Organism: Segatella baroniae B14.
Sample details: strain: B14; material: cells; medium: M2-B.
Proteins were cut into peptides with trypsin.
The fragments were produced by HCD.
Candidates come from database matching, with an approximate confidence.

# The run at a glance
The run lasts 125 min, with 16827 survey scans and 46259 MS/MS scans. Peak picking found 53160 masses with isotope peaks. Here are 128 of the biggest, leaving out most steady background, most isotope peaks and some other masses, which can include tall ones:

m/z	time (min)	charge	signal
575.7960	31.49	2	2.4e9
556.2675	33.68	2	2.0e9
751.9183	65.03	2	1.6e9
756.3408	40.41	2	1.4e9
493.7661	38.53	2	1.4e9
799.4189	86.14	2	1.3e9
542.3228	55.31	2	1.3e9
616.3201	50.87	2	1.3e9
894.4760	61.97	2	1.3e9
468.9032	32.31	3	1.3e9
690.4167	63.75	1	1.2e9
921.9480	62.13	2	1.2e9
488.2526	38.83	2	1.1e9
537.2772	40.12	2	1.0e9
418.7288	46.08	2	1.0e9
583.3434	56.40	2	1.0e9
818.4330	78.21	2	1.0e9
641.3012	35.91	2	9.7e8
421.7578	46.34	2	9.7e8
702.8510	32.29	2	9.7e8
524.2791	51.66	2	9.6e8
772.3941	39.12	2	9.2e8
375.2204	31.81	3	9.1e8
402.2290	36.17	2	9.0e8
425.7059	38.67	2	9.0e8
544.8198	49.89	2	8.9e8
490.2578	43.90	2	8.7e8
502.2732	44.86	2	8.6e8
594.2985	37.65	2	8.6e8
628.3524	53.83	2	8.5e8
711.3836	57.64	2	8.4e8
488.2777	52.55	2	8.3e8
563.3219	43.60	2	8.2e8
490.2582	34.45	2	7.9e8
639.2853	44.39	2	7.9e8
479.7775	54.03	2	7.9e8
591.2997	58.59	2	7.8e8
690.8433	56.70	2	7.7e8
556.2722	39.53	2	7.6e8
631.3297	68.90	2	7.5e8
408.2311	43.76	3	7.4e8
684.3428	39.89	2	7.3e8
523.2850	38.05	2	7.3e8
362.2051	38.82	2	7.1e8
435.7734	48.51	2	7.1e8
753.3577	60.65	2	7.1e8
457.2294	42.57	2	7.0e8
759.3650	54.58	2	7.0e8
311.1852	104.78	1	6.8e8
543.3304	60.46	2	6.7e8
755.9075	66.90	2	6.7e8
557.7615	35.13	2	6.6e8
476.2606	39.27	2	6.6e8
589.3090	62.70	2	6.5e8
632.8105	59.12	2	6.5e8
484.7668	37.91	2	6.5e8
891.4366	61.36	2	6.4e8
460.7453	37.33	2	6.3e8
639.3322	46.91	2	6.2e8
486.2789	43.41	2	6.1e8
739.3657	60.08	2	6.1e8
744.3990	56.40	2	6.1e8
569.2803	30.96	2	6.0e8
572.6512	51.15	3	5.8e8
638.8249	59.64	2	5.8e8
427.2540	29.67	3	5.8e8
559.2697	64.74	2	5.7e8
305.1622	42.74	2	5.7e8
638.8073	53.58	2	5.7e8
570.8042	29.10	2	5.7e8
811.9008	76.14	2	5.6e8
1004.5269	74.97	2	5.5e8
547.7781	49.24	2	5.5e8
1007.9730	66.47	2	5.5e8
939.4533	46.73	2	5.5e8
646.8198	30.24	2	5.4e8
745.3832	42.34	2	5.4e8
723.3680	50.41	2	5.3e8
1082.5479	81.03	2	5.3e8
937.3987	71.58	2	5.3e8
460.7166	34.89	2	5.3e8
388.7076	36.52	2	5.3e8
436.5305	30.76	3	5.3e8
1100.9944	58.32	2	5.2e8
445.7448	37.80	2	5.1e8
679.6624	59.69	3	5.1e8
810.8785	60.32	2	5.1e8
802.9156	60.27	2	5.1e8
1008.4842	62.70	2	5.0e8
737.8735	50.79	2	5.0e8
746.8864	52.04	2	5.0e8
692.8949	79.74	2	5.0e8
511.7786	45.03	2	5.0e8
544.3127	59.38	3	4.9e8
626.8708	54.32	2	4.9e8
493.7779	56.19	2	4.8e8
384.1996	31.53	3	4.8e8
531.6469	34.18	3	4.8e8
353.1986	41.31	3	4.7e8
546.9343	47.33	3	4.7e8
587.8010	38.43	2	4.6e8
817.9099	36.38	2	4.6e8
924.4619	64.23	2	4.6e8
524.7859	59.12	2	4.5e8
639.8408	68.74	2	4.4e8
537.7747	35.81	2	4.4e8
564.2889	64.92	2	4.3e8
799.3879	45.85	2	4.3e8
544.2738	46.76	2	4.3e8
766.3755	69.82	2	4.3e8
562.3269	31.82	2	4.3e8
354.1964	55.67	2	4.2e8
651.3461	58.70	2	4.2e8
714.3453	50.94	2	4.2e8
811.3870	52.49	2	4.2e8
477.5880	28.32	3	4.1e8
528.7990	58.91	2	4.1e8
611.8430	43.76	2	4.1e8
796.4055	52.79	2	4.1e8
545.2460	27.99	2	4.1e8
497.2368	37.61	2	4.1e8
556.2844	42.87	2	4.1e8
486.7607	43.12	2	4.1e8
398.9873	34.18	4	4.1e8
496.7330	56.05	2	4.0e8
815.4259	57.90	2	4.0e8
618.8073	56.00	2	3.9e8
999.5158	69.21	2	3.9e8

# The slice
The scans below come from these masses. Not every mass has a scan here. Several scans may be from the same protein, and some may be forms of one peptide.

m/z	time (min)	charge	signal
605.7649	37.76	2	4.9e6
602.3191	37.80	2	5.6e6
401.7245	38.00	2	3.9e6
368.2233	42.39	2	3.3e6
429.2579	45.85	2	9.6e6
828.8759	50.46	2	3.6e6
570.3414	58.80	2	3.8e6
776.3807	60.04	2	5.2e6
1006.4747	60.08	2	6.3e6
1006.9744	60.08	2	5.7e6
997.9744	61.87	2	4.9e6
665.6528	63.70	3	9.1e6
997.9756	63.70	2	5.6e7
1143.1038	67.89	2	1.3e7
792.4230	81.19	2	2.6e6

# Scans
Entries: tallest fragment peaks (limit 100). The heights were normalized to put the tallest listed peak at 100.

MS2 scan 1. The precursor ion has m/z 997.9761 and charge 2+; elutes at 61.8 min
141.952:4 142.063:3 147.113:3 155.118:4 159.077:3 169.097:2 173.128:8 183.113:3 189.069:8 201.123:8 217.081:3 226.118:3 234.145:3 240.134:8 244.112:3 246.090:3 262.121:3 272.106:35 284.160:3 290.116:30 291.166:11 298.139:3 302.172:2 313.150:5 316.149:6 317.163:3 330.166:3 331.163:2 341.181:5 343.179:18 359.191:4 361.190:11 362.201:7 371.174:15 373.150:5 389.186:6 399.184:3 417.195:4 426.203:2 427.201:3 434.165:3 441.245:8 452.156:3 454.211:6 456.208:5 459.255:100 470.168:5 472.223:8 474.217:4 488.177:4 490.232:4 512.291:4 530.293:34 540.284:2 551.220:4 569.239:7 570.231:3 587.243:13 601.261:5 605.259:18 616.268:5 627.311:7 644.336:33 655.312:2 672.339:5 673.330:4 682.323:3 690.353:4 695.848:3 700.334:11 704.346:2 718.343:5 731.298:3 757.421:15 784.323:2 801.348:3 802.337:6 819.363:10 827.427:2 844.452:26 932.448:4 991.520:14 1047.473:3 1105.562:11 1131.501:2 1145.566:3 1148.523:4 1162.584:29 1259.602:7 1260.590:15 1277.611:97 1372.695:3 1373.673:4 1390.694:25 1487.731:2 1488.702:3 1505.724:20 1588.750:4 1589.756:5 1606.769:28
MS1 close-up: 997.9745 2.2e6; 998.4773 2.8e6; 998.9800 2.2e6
Match: MGTVTDIDGNFSLNAPAGSK 99%
Protein: Putative RagA protein (PBR_0001, D8DXH1, Segatella baroniae)
Explained peaks: 459.255 (y5), 1277.611 (y13), 272.106 (b3-H2O), 530.293 (y6), 644.336 (y7), 290.116 (b3), 1162.584 (y12), 1606.769 (y16), 844.452 (y9), 1390.694 (y14), 1505.724 (y15), 605.259 (b6), 757.421 (y8), 371.174 (b4-H2O), 1260.590 (y13-NH3), 991.520 (y10), 587.243 (b6-H2O), 361.190 (a4), 291.166 (y3), 1105.562 (y11), 700.334 (b7-H2O), 441.245 (y5-H2O), 201.123 (internal TV), 472.223 (b5-H2O), 189.069 (b2), 173.128 (internal TV-CO), 240.134 (internal APA), 362.201 (y4), 627.311 (y7-NH3), 1259.602 (y13-H2O), 316.149 (internal VTD), 389.186 (b4), 718.343 (b7), 1589.756 (y16-NH3), 313.150 (internal PAGS), 490.232 (b5), 690.353 (a7), 1373.673 (y14-NH3), 932.448 (y19²⁺), 1588.750 (y16-H2O), 417.195 (internal TVTD), 359.191 (internal GTVT), 1488.702 (y15-NH3), 695.848 (y14²⁺), 298.139 (internal VTD-H2O), 1145.566 (y12-NH3), 147.113 (y1), 330.166 (internal TDI), 434.165 (internal DGNF), 234.145 (y2), 284.160 (internal TVT-H2O), 217.081 (internal TD), 226.118 (internal PAG), 262.121 (a3), 183.113 (internal TV-H2O), 159.077 (internal GT), 1372.695 (y14-H2O), 302.172 (internal TVT), 827.427 (y9-NH3), 169.097 (internal AP)

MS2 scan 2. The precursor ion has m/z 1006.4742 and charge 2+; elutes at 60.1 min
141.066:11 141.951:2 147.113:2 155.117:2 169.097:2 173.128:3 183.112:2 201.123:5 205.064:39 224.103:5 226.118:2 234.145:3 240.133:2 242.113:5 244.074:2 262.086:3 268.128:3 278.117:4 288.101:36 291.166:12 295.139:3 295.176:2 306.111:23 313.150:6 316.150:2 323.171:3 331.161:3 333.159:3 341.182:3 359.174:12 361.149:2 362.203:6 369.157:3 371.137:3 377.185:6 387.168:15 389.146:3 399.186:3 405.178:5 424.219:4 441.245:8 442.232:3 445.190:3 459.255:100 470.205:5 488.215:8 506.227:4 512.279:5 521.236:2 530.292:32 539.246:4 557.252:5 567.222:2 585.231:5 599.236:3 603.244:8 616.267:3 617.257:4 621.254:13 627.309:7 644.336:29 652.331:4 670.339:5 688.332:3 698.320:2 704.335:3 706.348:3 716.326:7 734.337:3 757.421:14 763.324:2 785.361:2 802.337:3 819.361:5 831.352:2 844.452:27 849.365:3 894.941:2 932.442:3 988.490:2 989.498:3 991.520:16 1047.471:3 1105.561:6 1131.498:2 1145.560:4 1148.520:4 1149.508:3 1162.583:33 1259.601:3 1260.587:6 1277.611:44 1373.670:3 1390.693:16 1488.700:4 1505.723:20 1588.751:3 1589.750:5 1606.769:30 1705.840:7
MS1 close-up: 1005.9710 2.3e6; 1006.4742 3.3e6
Match: M(+15.99)GTVTDIDGNFSLNAPAGSK via the M+1 peak 99%
Protein: Putative RagA protein (PBR_0001, D8DXH1, Segatella baroniae)
Explained peaks: 459.255 (y5), 1277.611 (y13), 205.064 (b2), 288.101 (b3-H2O), 1162.583 (y12), 530.292 (y6), 1606.769 (y16), 644.336 (y7), 844.452 (y9), 306.111 (b3), 1505.723 (y15), 991.520 (y10), 1390.693 (y14), 387.168 (b4-H2O), 757.421 (y8), 621.254 (b6), 291.166 (y3), 141.066 (b2-CH4SO), 441.245 (y5-H2O), 603.244 (b6-H2O), 488.215 (b5-H2O), 1705.840 (y17), 627.309 (y7-NH3), 716.326 (b7-H2O), 1105.561 (y11), 313.150 (internal PAGS), 1260.587 (y13-NH3), 362.203 (y4), 377.185 (a4), 1589.750 (y16-NH3), 201.123 (internal TV), 405.178 (b4), 242.113 (b3-CH4SO), 512.279 (y6-H2O), 557.252 (b6-CH4SO), 670.339 (b7-CH4SO), 278.117 (a3), 1488.700 (y15-NH3), 506.227 (b5), 1145.560 (y12-NH3), 1588.751 (y16-H2O), 173.128 (internal TV-CO), 442.232 (y5-NH3), 734.337 (b7), 234.145 (y2), 1259.601 (y13-H2O), 849.365 (b8), 341.182 (b4-CH4SO), 1373.670 (y14-NH3), 706.348 (a7), 445.190 (internal TDID), 147.113 (y1), 785.361 (b8-CH4SO), 183.112 (internal TV-H2O), 316.150 (internal VTD), 240.133 (internal APA), 831.352 (b8-H2O), 226.118 (internal PAG), 894.941 (y18-H2O²⁺), 169.097 (internal AP)

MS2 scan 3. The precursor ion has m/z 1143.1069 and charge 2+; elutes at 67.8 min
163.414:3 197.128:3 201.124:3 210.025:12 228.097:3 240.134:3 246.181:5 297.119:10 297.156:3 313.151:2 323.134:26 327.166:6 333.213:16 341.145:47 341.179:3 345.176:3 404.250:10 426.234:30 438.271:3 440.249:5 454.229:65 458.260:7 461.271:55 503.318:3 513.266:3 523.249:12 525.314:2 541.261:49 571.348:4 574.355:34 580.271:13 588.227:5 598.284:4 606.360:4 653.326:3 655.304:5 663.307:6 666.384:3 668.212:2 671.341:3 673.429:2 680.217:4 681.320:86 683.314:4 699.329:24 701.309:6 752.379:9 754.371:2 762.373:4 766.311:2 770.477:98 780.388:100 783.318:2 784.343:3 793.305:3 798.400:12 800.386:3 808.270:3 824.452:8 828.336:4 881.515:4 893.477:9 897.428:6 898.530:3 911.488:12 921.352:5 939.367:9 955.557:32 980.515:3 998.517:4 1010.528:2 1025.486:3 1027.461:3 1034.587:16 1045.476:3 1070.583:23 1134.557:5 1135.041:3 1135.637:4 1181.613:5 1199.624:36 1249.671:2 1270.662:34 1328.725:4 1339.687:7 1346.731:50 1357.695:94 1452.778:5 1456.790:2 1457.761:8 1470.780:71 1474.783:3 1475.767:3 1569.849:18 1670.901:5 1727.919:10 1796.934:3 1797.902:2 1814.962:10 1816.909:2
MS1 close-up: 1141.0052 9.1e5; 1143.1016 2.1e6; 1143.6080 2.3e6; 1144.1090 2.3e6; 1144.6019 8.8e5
Match: QTQISGTVISAEDGQPVIGASVK 99%
Protein: Putative RagA protein (PBR_0001, D8DXH1, Segatella baroniae)
Explained peaks: 770.477 (y8), 1357.695 (y14), 1470.780 (y15), 454.229 (b4-NH3), 461.271 (y5), 541.261 (b5-NH3), 341.145 (b3-NH3), 1199.624 (y12), 574.355 (y6), 1270.662 (y13), 955.557 (y10), 699.329 (b7-NH3), 1070.583 (y11), 1569.849 (y16), 333.213 (y3), 798.400 (b8-NH3), 911.488 (b9-NH3), 1727.919 (y18), 404.250 (y4), 1814.962 (y19), 1339.687 (y14-H2O), 1452.778 (y15-H2O), 246.181 (y2), 1181.613 (y12-H2O), 1670.901 (y17), 598.284 (b6-NH3), 998.517 (b10-NH3), 881.515 (y9-NH3), 201.124 (internal IS), 345.176 (internal SGTV), 197.128 (internal PV), 898.530 (y9), 438.271 (internal QPVI), 1796.934 (y19-H2O), 673.429 (y7)

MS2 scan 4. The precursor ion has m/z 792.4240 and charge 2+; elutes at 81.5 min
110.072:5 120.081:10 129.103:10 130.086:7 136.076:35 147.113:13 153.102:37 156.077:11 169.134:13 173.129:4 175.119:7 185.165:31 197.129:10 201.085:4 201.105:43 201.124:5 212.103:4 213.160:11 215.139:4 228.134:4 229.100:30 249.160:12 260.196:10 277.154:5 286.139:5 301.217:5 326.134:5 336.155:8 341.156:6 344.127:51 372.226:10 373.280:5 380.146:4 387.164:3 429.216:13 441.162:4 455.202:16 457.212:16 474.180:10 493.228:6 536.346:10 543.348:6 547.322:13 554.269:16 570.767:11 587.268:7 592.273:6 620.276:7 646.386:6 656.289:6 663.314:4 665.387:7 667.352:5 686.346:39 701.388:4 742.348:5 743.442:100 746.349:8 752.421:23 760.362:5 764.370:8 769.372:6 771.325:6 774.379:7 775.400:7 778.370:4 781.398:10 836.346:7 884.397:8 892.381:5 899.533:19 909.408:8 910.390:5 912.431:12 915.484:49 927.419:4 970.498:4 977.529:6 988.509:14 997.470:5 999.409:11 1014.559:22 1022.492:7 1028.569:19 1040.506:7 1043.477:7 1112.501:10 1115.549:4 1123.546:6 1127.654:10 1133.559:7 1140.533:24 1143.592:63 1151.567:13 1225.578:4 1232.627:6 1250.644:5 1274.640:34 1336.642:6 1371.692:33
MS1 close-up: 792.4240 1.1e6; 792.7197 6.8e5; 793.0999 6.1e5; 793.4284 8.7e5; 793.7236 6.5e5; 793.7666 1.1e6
Match: VLPMDIYSEYLIK 99%
Protein: Na(+)-translocating NADH-quinone reductase subunit A (nqrA, D8DWC1, Segatella baroniae)
Explained peaks: 1143.592 (y9), 344.127 (internal PMD), 915.484 (y7), 686.346 (y11²⁺), 136.076 (imm(Y)), 1274.640 (y10), 1371.692 (y11), 185.165 (a2), 752.421 (y6), 1028.569 (y8), 457.212 (internal LPMD), 147.113 (y1), 213.160 (b2), 536.346 (y4), 129.103 (y1-H2O), 260.196 (y2), 130.086 (y1-NH3), 620.276 (internal PMDIY), 665.387 (y5), 493.228 (internal IYSE), 373.280 (y3), 380.146 (internal YSE)
Likely also present: GIGSFGSTAPLYVIDGVPVGTTIR [z=3] - 175.119 (y1), 228.134 (b3), 547.322 (y5), 646.386 (y6), 743.442 (y7), 778.370 (b9), 899.533 (y9), 988.509 (b11), 1014.559 (y10), 1250.644 (b13)

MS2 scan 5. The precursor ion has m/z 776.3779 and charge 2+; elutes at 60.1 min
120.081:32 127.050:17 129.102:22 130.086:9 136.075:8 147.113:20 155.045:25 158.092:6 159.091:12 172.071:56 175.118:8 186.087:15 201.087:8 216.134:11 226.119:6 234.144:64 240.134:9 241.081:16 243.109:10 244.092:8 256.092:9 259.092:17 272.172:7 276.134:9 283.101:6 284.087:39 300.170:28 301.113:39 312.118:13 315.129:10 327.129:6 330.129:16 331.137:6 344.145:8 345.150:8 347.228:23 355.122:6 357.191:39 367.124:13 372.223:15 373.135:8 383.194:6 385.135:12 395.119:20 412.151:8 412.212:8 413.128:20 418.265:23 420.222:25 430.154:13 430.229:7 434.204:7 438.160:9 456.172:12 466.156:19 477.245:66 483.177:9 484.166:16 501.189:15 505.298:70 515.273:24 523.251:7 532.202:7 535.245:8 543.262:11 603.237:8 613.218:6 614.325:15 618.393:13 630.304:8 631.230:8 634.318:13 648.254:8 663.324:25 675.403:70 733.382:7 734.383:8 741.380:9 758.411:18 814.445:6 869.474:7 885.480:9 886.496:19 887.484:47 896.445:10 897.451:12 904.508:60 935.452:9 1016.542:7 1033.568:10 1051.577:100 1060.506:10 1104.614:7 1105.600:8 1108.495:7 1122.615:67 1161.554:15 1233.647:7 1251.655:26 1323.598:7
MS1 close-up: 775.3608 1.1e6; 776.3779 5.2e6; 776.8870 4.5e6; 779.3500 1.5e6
Match: GNEEAFQTGISALSK 90%
Protein: Na(+)-translocating NADH-quinone reductase subunit A (nqrA, D8DWC1, Segatella baroniae)
Explained peaks: 1051.577 (y10), 505.298 (y5), 675.403 (y7), 1122.615 (y11), 234.144 (y2), 904.508 (y9), 172.071 (b2), 887.484 (y9-NH3), 284.087 (b3-NH3), 301.113 (b3), 120.081 (imm(F)), 1251.655 (y12), 155.045 (b2-NH3), 418.265 (y4), 347.228 (y3), 129.102 (y1-H2O), 413.128 (b4-NH3), 147.113 (y1), 886.496 (y9-H2O), 259.092 (internal EE), 241.081 (internal EE-H2O), 330.129 (internal EEA), 484.166 (b5-NH3), 501.189 (b5), 430.154 (b4), 312.118 (internal EEA-H2O), 216.134 (y2-H2O), 1033.568 (y10-H2O), 483.177 (b5-H2O), 276.134 (internal FQ), 130.086 (y1-NH3), 373.135 (internal NEE), 244.092 (internal NE), 631.230 (b6-NH3), 201.087 (internal EA), 434.204 (internal FQTG), 1233.647 (y12-H2O), 355.122 (internal NEE-H2O), 283.101 (b3-H2O)

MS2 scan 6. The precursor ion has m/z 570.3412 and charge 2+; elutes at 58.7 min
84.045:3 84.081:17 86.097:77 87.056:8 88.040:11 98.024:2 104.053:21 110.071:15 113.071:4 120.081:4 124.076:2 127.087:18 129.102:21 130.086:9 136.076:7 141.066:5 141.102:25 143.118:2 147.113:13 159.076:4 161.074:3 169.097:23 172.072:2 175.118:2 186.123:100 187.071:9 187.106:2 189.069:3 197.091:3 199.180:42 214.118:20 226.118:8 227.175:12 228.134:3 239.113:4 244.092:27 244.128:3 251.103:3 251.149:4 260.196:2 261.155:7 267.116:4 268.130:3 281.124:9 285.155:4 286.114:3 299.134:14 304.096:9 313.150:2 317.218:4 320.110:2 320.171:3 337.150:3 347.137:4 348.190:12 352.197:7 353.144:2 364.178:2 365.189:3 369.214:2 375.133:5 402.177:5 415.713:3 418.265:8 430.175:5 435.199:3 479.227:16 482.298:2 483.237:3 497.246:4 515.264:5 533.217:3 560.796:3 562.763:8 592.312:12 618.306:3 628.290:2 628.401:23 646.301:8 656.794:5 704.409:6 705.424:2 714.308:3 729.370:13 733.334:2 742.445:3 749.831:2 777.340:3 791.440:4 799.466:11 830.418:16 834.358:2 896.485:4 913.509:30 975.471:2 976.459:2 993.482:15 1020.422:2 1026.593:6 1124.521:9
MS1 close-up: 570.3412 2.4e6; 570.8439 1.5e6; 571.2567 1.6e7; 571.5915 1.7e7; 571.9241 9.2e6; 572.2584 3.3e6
Match: ILNGNPLTGIK 99%
Protein: Na(+)-translocating NADH-quinone reductase subunit A (nqrA, D8DWC1, Segatella baroniae)
Explained peaks: 86.097 (imm(L/I)), 199.180 (a2), 913.509 (y9), 628.401 (y6), 129.102 (y1-H2O), 84.081 (imm(K-NH3)), 147.113 (y1), 592.312 (b6-NH3), 227.175 (b2), 799.466 (y8), 130.086 (y1-NH3), 87.056 (imm(N)), 418.265 (y4), 704.409 (b7-H2O), 1026.593 (y10), 285.155 (internal LNG), 317.218 (y3), 896.485 (y9-NH3), 742.445 (y7), 286.114 (internal NGN), 260.196 (y2), 482.298 (internal PLTGI), 369.214 (internal PLTG)

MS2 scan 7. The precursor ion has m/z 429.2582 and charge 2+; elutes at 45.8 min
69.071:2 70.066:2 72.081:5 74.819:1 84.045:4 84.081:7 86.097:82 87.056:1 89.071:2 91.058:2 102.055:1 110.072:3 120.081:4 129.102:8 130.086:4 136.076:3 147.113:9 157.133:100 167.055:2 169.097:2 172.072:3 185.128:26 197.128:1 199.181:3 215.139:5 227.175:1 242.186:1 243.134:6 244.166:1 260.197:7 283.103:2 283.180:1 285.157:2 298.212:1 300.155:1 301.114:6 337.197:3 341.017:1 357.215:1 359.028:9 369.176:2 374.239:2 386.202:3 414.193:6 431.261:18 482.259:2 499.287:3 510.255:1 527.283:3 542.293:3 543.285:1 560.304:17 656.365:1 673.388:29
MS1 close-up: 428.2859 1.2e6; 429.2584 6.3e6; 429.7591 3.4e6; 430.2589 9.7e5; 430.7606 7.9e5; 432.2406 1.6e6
Match: AILEGNLK 99%
Protein: Na(+)-translocating NADH-quinone reductase subunit A (nqrA, D8DWC1, Segatella baroniae)
Explained peaks: 157.133 (a2), 86.097 (imm(L/I)), 673.388 (y6), 185.128 (b2), 431.261 (y4), 560.304 (y5), 147.113 (y1), 129.102 (y1-H2O), 260.197 (y2), 84.081 (imm(K-NH3)), 243.134 (internal LE), 301.114 (internal EGN), 215.139 (internal LE-CO), 130.086 (y1-NH3), 84.045 (imm(E-H2O)), 542.293 (y5-H2O), 199.181 (internal IL-CO), 172.072 (internal GN), 337.197 (y6²⁺), 283.103 (internal EGN-H2O), 374.239 (y3), 285.157 (internal GNL), 298.212 (b3), 87.056 (imm(N)), 242.186 (y2-H2O), 227.175 (internal IL), 300.155 (internal LEG), 357.215 (y3-NH3), 656.365 (y6-NH3), 102.055 (imm(E))

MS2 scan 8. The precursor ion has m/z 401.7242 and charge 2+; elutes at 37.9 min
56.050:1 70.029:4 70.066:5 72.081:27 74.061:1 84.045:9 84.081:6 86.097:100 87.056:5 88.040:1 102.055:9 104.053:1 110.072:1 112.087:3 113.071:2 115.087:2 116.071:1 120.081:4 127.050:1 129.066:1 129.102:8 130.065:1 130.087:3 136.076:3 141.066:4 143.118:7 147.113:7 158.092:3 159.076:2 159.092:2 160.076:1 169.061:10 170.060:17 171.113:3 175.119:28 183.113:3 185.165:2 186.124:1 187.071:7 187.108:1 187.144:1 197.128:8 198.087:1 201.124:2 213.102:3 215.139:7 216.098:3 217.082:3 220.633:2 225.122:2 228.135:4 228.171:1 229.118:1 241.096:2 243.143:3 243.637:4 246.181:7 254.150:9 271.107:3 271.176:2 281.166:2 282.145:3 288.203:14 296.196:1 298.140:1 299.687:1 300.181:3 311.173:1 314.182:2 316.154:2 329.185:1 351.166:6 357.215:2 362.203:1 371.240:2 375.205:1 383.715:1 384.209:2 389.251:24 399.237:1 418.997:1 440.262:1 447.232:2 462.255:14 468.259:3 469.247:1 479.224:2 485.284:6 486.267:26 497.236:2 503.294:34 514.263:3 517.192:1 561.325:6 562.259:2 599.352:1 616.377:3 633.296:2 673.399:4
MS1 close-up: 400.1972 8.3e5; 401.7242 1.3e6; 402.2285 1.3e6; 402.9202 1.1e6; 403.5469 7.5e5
Match: EGLNTLR 99%
Protein: Na(+)-translocating NADH-quinone reductase subunit A (nqrA, D8DWC1, Segatella baroniae)
Explained peaks: 86.097 (imm(L/I)), 503.294 (y4), 175.119 (y1), 486.267 (y4-NH3), 389.251 (y3), 288.203 (y2), 169.061 (b2-H2O), 84.045 (imm(E-H2O)), 102.055 (a1), 197.128 (internal TL-H2O), 215.139 (internal TL), 143.118 (internal GL-CO), 187.071 (b2), 485.284 (y4-H2O), 87.056 (imm(N)), 673.399 (y6), 243.637 (y4-NH3²⁺), 228.135 (internal LN), 300.181 (y5-NH3²⁺), 616.377 (y5), 158.092 (y1-NH3), 171.113 (internal GL), 282.145 (b3-H2O), 243.143 (y4-H2O²⁺), 216.098 (internal NT), 112.087 (imm(R-NH3)), 371.240 (y3-H2O), 159.076 (a2), 271.176 (y2-NH3), 497.236 (b5-H2O), 74.061 (imm(T)), 599.352 (y5-NH3), 198.087 (internal NT-H2O), 187.144 (internal TL-CO), 299.687 (y5-H2O²⁺)

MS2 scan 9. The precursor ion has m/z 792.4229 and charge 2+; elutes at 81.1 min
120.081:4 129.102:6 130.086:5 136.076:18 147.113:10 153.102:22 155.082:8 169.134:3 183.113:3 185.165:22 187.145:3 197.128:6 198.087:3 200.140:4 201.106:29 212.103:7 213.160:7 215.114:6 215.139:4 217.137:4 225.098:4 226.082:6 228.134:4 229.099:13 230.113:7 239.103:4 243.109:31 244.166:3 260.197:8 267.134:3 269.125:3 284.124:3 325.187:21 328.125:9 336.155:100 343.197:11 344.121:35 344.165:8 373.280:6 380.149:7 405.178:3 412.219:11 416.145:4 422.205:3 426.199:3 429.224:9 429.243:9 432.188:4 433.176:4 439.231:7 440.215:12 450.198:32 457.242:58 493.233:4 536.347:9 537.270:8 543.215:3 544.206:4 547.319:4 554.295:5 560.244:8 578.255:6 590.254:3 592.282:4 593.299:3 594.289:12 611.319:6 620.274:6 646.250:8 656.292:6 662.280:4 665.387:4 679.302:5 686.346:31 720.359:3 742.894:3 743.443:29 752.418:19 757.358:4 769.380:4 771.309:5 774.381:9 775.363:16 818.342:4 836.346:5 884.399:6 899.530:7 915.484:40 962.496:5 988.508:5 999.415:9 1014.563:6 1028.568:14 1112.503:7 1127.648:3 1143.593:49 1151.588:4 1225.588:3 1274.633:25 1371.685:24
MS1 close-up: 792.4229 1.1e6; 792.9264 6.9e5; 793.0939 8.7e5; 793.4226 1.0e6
The same precursor as scan 4 and at about the same time. Shared peaks include that scan's y5, y6, y7, y8, y9, y10, y11 and y11²⁺.
Match: VLPMDIYSEYLIK 99%
Protein: Na(+)-translocating NADH-quinone reductase subunit A (nqrA, D8DWC1, Segatella baroniae)
Explained peaks: 1143.593 (y9), 915.484 (y7), 686.346 (y11²⁺), 1274.633 (y10), 1371.685 (y11), 185.165 (a2), 752.418 (y6), 136.076 (imm(Y)), 1028.568 (y8), 147.113 (y1), 536.347 (y4), 260.197 (y2), 213.160 (b2), 129.102 (y1-H2O), 373.280 (y3), 620.274 (internal PMDIY), 130.086 (y1-NH3), 665.387 (y5), 493.233 (internal IYSE), 742.894 (y12²⁺)
Likely also present: GIGSFGSTAPLYVIDGVPVGTTIR [z=3] - 228.134 (b3), 547.319 (y5), 743.443 (y7), 899.530 (y9), 988.508 (b11), 1014.563 (y10), 1127.648 (y11)

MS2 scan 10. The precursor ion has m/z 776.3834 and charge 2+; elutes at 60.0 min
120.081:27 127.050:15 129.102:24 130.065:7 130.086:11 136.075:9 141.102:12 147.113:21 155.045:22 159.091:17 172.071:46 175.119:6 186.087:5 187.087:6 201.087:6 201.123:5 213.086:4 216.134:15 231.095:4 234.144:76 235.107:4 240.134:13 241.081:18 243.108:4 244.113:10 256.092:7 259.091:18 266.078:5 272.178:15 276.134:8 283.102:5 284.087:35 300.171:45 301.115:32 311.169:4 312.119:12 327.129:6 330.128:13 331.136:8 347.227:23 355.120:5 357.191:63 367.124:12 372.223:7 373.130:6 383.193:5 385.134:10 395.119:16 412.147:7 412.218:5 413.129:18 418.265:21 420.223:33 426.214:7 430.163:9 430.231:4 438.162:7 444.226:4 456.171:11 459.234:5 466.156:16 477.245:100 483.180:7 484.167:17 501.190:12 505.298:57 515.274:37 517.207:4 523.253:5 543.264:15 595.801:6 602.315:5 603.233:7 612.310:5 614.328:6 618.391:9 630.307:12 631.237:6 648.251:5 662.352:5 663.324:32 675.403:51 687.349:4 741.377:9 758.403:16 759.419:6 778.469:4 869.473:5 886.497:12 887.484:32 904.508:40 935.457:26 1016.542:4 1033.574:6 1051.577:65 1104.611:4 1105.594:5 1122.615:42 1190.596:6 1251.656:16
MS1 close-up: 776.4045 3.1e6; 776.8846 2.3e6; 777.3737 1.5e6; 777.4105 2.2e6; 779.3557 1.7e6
Same precursor as scan 5 and at about the same time. Recurring here: scan 5's y3, y4, y5, y7, y9, y10, y11 and y12.
Match: GNEEAFQTGISALSK 99%
Protein: Na(+)-translocating NADH-quinone reductase subunit A (nqrA, D8DWC1, Segatella baroniae)
Explained peaks: 234.144 (y2), 1051.577 (y10), 505.298 (y5), 675.403 (y7), 172.071 (b2), 1122.615 (y11), 904.508 (y9), 284.087 (b3-NH3), 887.484 (y9-NH3), 301.115 (b3), 120.081 (imm(F)), 129.102 (y1-H2O), 347.227 (y3), 155.045 (b2-NH3), 418.265 (y4), 147.113 (y1), 413.129 (b4-NH3), 259.091 (internal EE), 241.081 (internal EE-H2O), 484.167 (b5-NH3), 1251.656 (y12), 216.134 (y2-H2O), 330.128 (internal EEA), 312.119 (internal EEA-H2O), 501.190 (b5), 886.497 (y9-H2O), 130.086 (y1-NH3), 276.134 (internal FQ), 412.147 (b4-H2O), 483.180 (b5-H2O), 1033.574 (y10-H2O), 759.419 (y8-NH3), 201.087 (internal EA), 631.237 (b6-NH3), 201.123 (internal IS), 283.102 (b3-H2O), 1105.594 (y11-NH3), 1104.611 (y11-H2O)

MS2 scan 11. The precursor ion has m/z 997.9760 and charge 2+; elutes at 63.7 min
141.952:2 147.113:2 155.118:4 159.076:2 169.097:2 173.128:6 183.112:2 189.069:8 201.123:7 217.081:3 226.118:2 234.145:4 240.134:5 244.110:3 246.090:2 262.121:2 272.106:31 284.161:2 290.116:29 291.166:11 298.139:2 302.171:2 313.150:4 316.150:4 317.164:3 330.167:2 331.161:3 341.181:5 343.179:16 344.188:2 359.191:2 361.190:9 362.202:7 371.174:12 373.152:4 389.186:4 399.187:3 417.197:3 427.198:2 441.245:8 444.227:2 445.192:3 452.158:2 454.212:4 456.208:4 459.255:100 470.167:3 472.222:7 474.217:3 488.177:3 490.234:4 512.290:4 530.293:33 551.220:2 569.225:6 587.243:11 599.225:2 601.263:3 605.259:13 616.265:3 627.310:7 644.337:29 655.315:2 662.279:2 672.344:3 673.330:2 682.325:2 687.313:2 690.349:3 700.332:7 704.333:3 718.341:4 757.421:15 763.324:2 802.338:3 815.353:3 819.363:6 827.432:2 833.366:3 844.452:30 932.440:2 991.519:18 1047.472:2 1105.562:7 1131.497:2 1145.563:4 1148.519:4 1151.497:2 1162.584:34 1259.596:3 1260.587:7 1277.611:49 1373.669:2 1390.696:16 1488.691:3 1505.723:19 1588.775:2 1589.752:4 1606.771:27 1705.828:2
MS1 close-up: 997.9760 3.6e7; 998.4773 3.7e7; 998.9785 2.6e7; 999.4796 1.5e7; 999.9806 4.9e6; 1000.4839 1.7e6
The same precursor as scan 1, but 2 min later. Recurring here: scan 1's y9, y10, y11, y12, y13, y14, y15 and y16.
Match: MGTVTDIDGNFSLNAPAGSK 99%
Protein: Putative RagA protein (PBR_0001, D8DXH1, Segatella baroniae)
Explained peaks: 459.255 (y5), 1277.611 (y13), 1162.584 (y12), 530.293 (y6), 272.106 (b3-H2O), 844.452 (y9), 644.337 (y7), 290.116 (b3), 1606.771 (y16), 1505.723 (y15), 991.519 (y10), 1390.696 (y14), 757.421 (y8), 605.259 (b6), 371.174 (b4-H2O), 291.166 (y3), 587.243 (b6-H2O), 361.190 (a4), 441.245 (y5-H2O), 189.069 (b2), 700.332 (b7-H2O), 1260.587 (y13-NH3), 472.222 (b5-H2O), 1105.562 (y11), 362.202 (y4), 627.310 (y7-NH3), 201.123 (internal TV), 173.128 (internal TV-CO), 240.134 (internal APA), 1589.752 (y16-NH3), 389.186 (b4), 313.150 (internal PAGS), 316.150 (internal VTD), 490.234 (b5), 718.341 (b7), 1145.563 (y12-NH3), 234.145 (y2), 1259.596 (y13-H2O), 445.192 (internal TDID), 833.366 (b8), 417.197 (internal TVTD), 1488.691 (y15-NH3), 815.353 (b8-H2O), 217.081 (internal TD), 690.349 (a7), 226.118 (internal PAG), 359.191 (internal GTVT), 827.432 (y9-NH3), 262.121 (a3), 1373.669 (y14-NH3), 330.167 (internal TDI), 159.076 (internal GT), 298.139 (internal VTD-H2O), 183.112 (internal TV-H2O), 147.113 (y1), 302.171 (internal TVT), 169.097 (internal AP), 284.161 (internal TVT-H2O), 1705.828 (y17), 1151.497 (b11)

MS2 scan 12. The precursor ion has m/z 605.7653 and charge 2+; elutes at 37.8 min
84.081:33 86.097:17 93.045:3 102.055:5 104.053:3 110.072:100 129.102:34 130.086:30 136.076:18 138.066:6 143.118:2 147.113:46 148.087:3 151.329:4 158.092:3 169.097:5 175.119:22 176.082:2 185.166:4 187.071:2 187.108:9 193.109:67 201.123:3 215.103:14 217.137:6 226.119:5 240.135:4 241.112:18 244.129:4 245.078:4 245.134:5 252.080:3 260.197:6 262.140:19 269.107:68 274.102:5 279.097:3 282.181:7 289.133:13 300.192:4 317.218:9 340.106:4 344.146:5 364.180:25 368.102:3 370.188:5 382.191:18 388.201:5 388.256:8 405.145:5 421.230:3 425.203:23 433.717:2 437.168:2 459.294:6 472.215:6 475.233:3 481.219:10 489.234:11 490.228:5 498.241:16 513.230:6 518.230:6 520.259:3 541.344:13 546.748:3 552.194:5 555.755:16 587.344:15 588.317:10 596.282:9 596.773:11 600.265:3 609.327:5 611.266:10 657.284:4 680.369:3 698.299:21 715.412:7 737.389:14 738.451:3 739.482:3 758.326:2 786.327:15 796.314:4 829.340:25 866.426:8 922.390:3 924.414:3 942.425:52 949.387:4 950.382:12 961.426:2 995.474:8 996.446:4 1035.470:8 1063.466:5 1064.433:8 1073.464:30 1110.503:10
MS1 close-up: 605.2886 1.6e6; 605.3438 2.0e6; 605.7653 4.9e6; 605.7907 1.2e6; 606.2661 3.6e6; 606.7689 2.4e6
Match: HMIMSGEYDK 99%
Protein: Na(+)-translocating NADH-quinone reductase subunit A (nqrA, D8DWC1, Segatella baroniae)
Explained peaks: 110.072 (imm(H)), 269.107 (b2), 942.425 (y8), 147.113 (y1), 129.102 (y1-H2O), 84.081 (imm(K-NH3)), 130.086 (y1-NH3), 1073.464 (y9), 364.180 (b3-H2O), 829.340 (y7), 425.203 (y3), 698.299 (y6), 262.140 (y2), 136.076 (imm(Y)), 382.191 (b3), 241.112 (a2), 86.097 (imm(L/I)), 786.327 (b7), 611.266 (y5), 513.230 (b4), 217.137 (internal MI-CO), 102.055 (imm(E)), 274.102 (internal SGE), 405.145 (internal MSGE), 245.134 (internal MI), 657.284 (b6), 244.129 (y2-H2O), 949.387 (b8), 279.097 (internal YD), 104.053 (imm(M)), 924.414 (y8-H2O), 600.265 (b5), 187.071 (internal GE), 437.168 (internal SGEY)

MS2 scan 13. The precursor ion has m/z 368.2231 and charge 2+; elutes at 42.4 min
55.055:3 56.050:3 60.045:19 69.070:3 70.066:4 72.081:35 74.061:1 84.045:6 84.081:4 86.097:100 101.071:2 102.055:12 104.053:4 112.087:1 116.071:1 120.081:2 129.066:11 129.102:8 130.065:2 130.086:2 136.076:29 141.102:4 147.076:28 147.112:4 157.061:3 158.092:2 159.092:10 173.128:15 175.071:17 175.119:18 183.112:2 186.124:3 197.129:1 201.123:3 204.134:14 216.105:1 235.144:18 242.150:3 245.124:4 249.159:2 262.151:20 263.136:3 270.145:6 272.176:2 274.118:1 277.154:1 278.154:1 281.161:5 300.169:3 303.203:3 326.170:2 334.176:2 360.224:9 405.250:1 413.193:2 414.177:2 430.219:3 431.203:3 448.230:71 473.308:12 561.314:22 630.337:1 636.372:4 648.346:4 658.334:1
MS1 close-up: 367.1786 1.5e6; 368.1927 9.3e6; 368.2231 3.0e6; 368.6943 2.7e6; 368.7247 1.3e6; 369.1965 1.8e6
Match: VYLGVGK 99%
Protein: Na(+)-translocating NADH-quinone reductase subunit A (nqrA, D8DWC1, Segatella baroniae)
Explained peaks: 86.097 (imm(L/I)), 72.081 (imm(V)), 136.076 (imm(Y)), 235.144 (a2), 204.134 (y2), 473.308 (y5), 360.224 (y4), 129.102 (y1-H2O), 84.081 (imm(K-NH3)), 147.112 (y1), 636.372 (y6), 303.203 (y3), 186.124 (y2-H2O), 263.136 (b2), 334.176 (internal YLG), 130.086 (y1-NH3), 249.159 (internal YL-CO), 277.154 (internal YL)

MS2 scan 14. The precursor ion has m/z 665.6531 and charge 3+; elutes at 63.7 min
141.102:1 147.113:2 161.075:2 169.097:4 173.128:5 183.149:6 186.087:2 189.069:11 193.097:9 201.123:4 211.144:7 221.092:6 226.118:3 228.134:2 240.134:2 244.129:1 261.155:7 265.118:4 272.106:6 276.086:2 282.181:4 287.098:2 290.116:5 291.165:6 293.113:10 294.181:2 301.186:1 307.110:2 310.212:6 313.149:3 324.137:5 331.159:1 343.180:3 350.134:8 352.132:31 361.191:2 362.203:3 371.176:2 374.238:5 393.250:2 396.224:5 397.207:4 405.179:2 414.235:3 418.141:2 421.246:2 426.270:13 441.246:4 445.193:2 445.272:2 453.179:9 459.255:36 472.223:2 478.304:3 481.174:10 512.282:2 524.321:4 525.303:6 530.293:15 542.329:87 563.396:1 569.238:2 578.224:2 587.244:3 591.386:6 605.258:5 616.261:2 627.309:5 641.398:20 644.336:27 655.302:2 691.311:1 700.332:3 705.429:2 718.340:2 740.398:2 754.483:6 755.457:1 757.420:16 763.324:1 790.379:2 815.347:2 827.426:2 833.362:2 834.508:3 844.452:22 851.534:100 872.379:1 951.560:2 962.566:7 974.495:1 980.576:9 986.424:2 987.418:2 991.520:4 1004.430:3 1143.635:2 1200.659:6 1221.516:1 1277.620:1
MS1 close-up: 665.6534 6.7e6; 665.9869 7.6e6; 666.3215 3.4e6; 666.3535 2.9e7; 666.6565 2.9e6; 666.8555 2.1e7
Same neutral mass as scan 11, in a different charge state and at about the same time. The peaks in common include scan 11's y4, y5, y6, y7, y8, y9, y10 and y13.
Match: MGTVTDIDGNFSLNAPAGSK 99%
Protein: Putative RagA protein (PBR_0001, D8DXH1, Segatella baroniae)
Explained peaks: 459.255 (y5), 644.336 (y7), 844.452 (y9), 757.420 (y8), 530.293 (y6), 189.069 (b2), 272.106 (b3-H2O), 291.165 (y3), 396.224 (internal LNAP), 627.309 (y7-NH3), 605.258 (b6), 290.116 (b3), 441.246 (y5-H2O), 991.520 (y10), 700.332 (b7-H2O), 362.203 (y4), 1004.430 (b10), 587.244 (b6-H2O), 226.118 (internal PAG), 313.149 (internal PAGS), 371.176 (b4-H2O), 827.426 (y9-NH3), 147.113 (y1), 833.362 (b8), 986.424 (b10-H2O), 287.098 (internal DGN), 161.075 (a2), 512.282 (y6-H2O), 472.223 (b5-H2O), 718.340 (b7), 740.398 (y8-NH3), 445.193 (internal TDID), 240.134 (internal APA), 1277.620 (y13), 872.379 (b9-H2O), 974.495 (y10-NH3), 1221.516 (b12-NH3)
Likely also present: MGYEPIVPALNK [z=2] - 261.155 (y2), 352.132 (b3), 374.238 (y3), 481.174 (b4), 542.329 (y5), 578.224 (b5), 641.398 (y6), 691.311 (b6), 754.483 (y7), 790.379 (b7), 851.534 (y8), 980.576 (y9), 1143.635 (y10), 1200.659 (y11)

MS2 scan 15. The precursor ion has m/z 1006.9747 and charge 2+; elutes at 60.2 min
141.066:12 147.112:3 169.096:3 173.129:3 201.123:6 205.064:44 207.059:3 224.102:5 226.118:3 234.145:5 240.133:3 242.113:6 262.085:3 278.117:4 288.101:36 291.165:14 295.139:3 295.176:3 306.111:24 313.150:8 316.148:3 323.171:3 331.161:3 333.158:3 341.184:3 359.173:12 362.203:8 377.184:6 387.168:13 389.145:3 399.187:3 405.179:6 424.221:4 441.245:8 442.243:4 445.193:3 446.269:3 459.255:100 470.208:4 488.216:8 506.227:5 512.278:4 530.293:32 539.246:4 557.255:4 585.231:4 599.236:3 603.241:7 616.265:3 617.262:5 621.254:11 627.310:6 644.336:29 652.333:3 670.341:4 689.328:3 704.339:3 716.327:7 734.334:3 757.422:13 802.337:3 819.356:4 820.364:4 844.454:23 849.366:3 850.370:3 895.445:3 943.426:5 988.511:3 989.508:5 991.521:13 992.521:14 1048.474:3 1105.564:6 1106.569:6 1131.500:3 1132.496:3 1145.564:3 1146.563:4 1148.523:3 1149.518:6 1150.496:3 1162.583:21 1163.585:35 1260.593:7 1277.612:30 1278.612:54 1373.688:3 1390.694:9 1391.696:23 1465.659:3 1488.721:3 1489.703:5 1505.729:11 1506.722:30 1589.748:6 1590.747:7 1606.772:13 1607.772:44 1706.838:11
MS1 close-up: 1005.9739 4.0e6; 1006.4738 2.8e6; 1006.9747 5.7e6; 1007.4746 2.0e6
Match: M(+15.99)GTVTDIDGNFSLNAPAGSK via the M+2 peak 98%
Protein: Putative RagA protein (PBR_0001, D8DXH1, Segatella baroniae)
Explained peaks: 459.255 (y5), 1278.612 (y13 iso1), 1607.772 (y16 iso1), 205.064 (b2), 288.101 (b3-H2O), 1163.585 (y12 iso1), 530.293 (y6), 1277.612 (y13), 1506.722 (y15 iso1), 644.336 (y7), 306.111 (b3), 844.454 (y9), 1391.696 (y14 iso1), 1162.583 (y12), 992.521 (y10 iso1), 291.165 (y3), 991.521 (y10), 387.168 (b4-H2O), 1606.772 (y16), 757.422 (y8), 141.066 (b2-CH4SO), 621.254 (b6), 1505.729 (y15), 1390.694 (y14), 313.150 (internal PAGS), 441.245 (y5-H2O), 362.203 (y4), 488.216 (b5-H2O), 603.241 (b6-H2O), 1260.593 (y13-NH3), 1590.747 (y16-NH3 iso1), 716.327 (b7-H2O), 1106.569 (y11 iso1), 201.123 (internal TV), 627.310 (y7-NH3), 377.184 (a4), 1105.564 (y11), 242.113 (b3-CH4SO), 405.179 (b4), 1589.748 (y16-NH3), 506.227 (b5), 234.145 (y2), 557.255 (b6-CH4SO), 512.278 (y6-H2O), 278.117 (a3), 1146.563 (y12-NH3 iso1), 670.341 (b7-CH4SO), 1145.564 (y12-NH3), 173.129 (internal TV-CO), 147.112 (y1), 850.370 (b8 iso1), 734.334 (b7), 226.118 (internal PAG), 849.366 (b8), 169.096 (internal AP), 445.193 (internal TDID), 341.184 (b4-CH4SO), 240.133 (internal APA), 316.148 (internal VTD)

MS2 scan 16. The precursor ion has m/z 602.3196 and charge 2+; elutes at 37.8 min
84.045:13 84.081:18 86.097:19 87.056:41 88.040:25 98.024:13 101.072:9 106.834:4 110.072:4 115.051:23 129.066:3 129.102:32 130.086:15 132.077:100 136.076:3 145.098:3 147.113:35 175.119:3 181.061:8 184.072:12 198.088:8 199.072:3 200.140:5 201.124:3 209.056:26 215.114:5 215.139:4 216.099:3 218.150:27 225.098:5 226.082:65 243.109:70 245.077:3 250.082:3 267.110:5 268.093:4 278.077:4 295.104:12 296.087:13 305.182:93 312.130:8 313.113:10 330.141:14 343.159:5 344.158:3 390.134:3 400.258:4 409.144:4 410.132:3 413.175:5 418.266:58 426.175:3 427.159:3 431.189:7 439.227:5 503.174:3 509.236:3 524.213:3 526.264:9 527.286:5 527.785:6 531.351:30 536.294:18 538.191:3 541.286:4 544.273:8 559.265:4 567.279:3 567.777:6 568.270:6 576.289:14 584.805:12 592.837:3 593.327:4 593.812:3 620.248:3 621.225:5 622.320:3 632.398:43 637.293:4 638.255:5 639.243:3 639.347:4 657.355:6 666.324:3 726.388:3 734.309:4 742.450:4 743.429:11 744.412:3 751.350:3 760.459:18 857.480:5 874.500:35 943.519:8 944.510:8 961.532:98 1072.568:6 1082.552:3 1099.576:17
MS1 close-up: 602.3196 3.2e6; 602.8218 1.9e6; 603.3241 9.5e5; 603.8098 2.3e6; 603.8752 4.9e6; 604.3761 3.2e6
Match: NQSNQTLLSAK 99%
Protein: Na(+)-translocating NADH-quinone reductase subunit A (nqrA, D8DWC1, Segatella baroniae)
Explained peaks: 961.532 (y9), 305.182 (y3), 243.109 (b2), 226.082 (b2-NH3), 418.266 (y4), 632.398 (y6), 87.056 (a1), 147.113 (y1), 874.500 (y8), 129.102 (y1-H2O), 531.351 (y5), 218.150 (y2), 86.097 (imm(L/I)), 536.294 (y10-H2O²⁺), 84.081 (imm(K-NH3)), 760.459 (y7), 130.086 (y1-NH3), 330.141 (b3), 84.045 (imm(Q-NH3)), 743.429 (y7-NH3), 313.113 (b3-NH3), 101.072 (imm(Q)), 944.510 (y9-NH3), 943.519 (y9-H2O), 198.088 (internal QS-H2O), 312.130 (b3-H2O), 431.189 (internal SNQT), 1072.568 (y10-NH3), 215.114 (a2), 225.098 (b2-H2O), 857.480 (y8-NH3), 200.140 (y2-H2O), 400.258 (y4-H2O), 742.450 (y7-H2O), 215.139 (internal TL), 427.159 (b4-NH3), 344.158 (internal NQT), 201.124 (y2-NH3), 426.175 (b4-H2O), 216.099 (internal QS), 593.812 (p-NH3²⁺)

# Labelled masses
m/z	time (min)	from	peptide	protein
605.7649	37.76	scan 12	HMIMSGEYDK	nqrA
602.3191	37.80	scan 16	NQSNQTLLSAK	nqrA
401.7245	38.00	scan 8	EGLNTLR	nqrA
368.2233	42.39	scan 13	VYLGVGK	nqrA
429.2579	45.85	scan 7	AILEGNLK	nqrA
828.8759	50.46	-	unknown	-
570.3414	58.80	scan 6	ILNGNPLTGIK	nqrA
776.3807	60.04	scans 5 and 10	GNEEAFQTGISALSK	nqrA
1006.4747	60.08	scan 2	M(+15.99)GTVTDIDGNFSLNAPAGSK via the M+1 peak	Putative RagA protein (D8DXH1)
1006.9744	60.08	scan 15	M(+15.99)GTVTDIDGNFSLNAPAGSK via the M+2 peak	Putative RagA protein (D8DXH1)
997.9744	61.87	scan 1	MGTVTDIDGNFSLNAPAGSK	Putative RagA protein (D8DXH1)
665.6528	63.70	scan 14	MGTVTDIDGNFSLNAPAGSK	Putative RagA protein (D8DXH1)
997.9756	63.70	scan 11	MGTVTDIDGNFSLNAPAGSK	Putative RagA protein (D8DXH1)
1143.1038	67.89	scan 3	QTQISGTVISAEDGQPVIGASVK	Putative RagA protein (D8DXH1)
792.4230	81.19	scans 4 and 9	VLPMDIYSEYLIK	nqrA

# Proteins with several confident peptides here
- Scans 1, 2, 3, 11, 14 and 15: 2 peptides of Putative RagA protein (PBR_0001, D8DXH1, Segatella baroniae). These scans cover residues 16-38 and 44-63 of its 943 residues.
- Scans 4, 5, 6, 7, 8, 9, 10, 12, 13 and 16: 8 peptides of Na(+)-translocating NADH-quinone reductase subunit A (nqrA, D8DWC1, Segatella baroniae). These scans cover residues 170-184, 188-205, 286-293, 300-310, 375-397 and 439-445 of its 449 residues.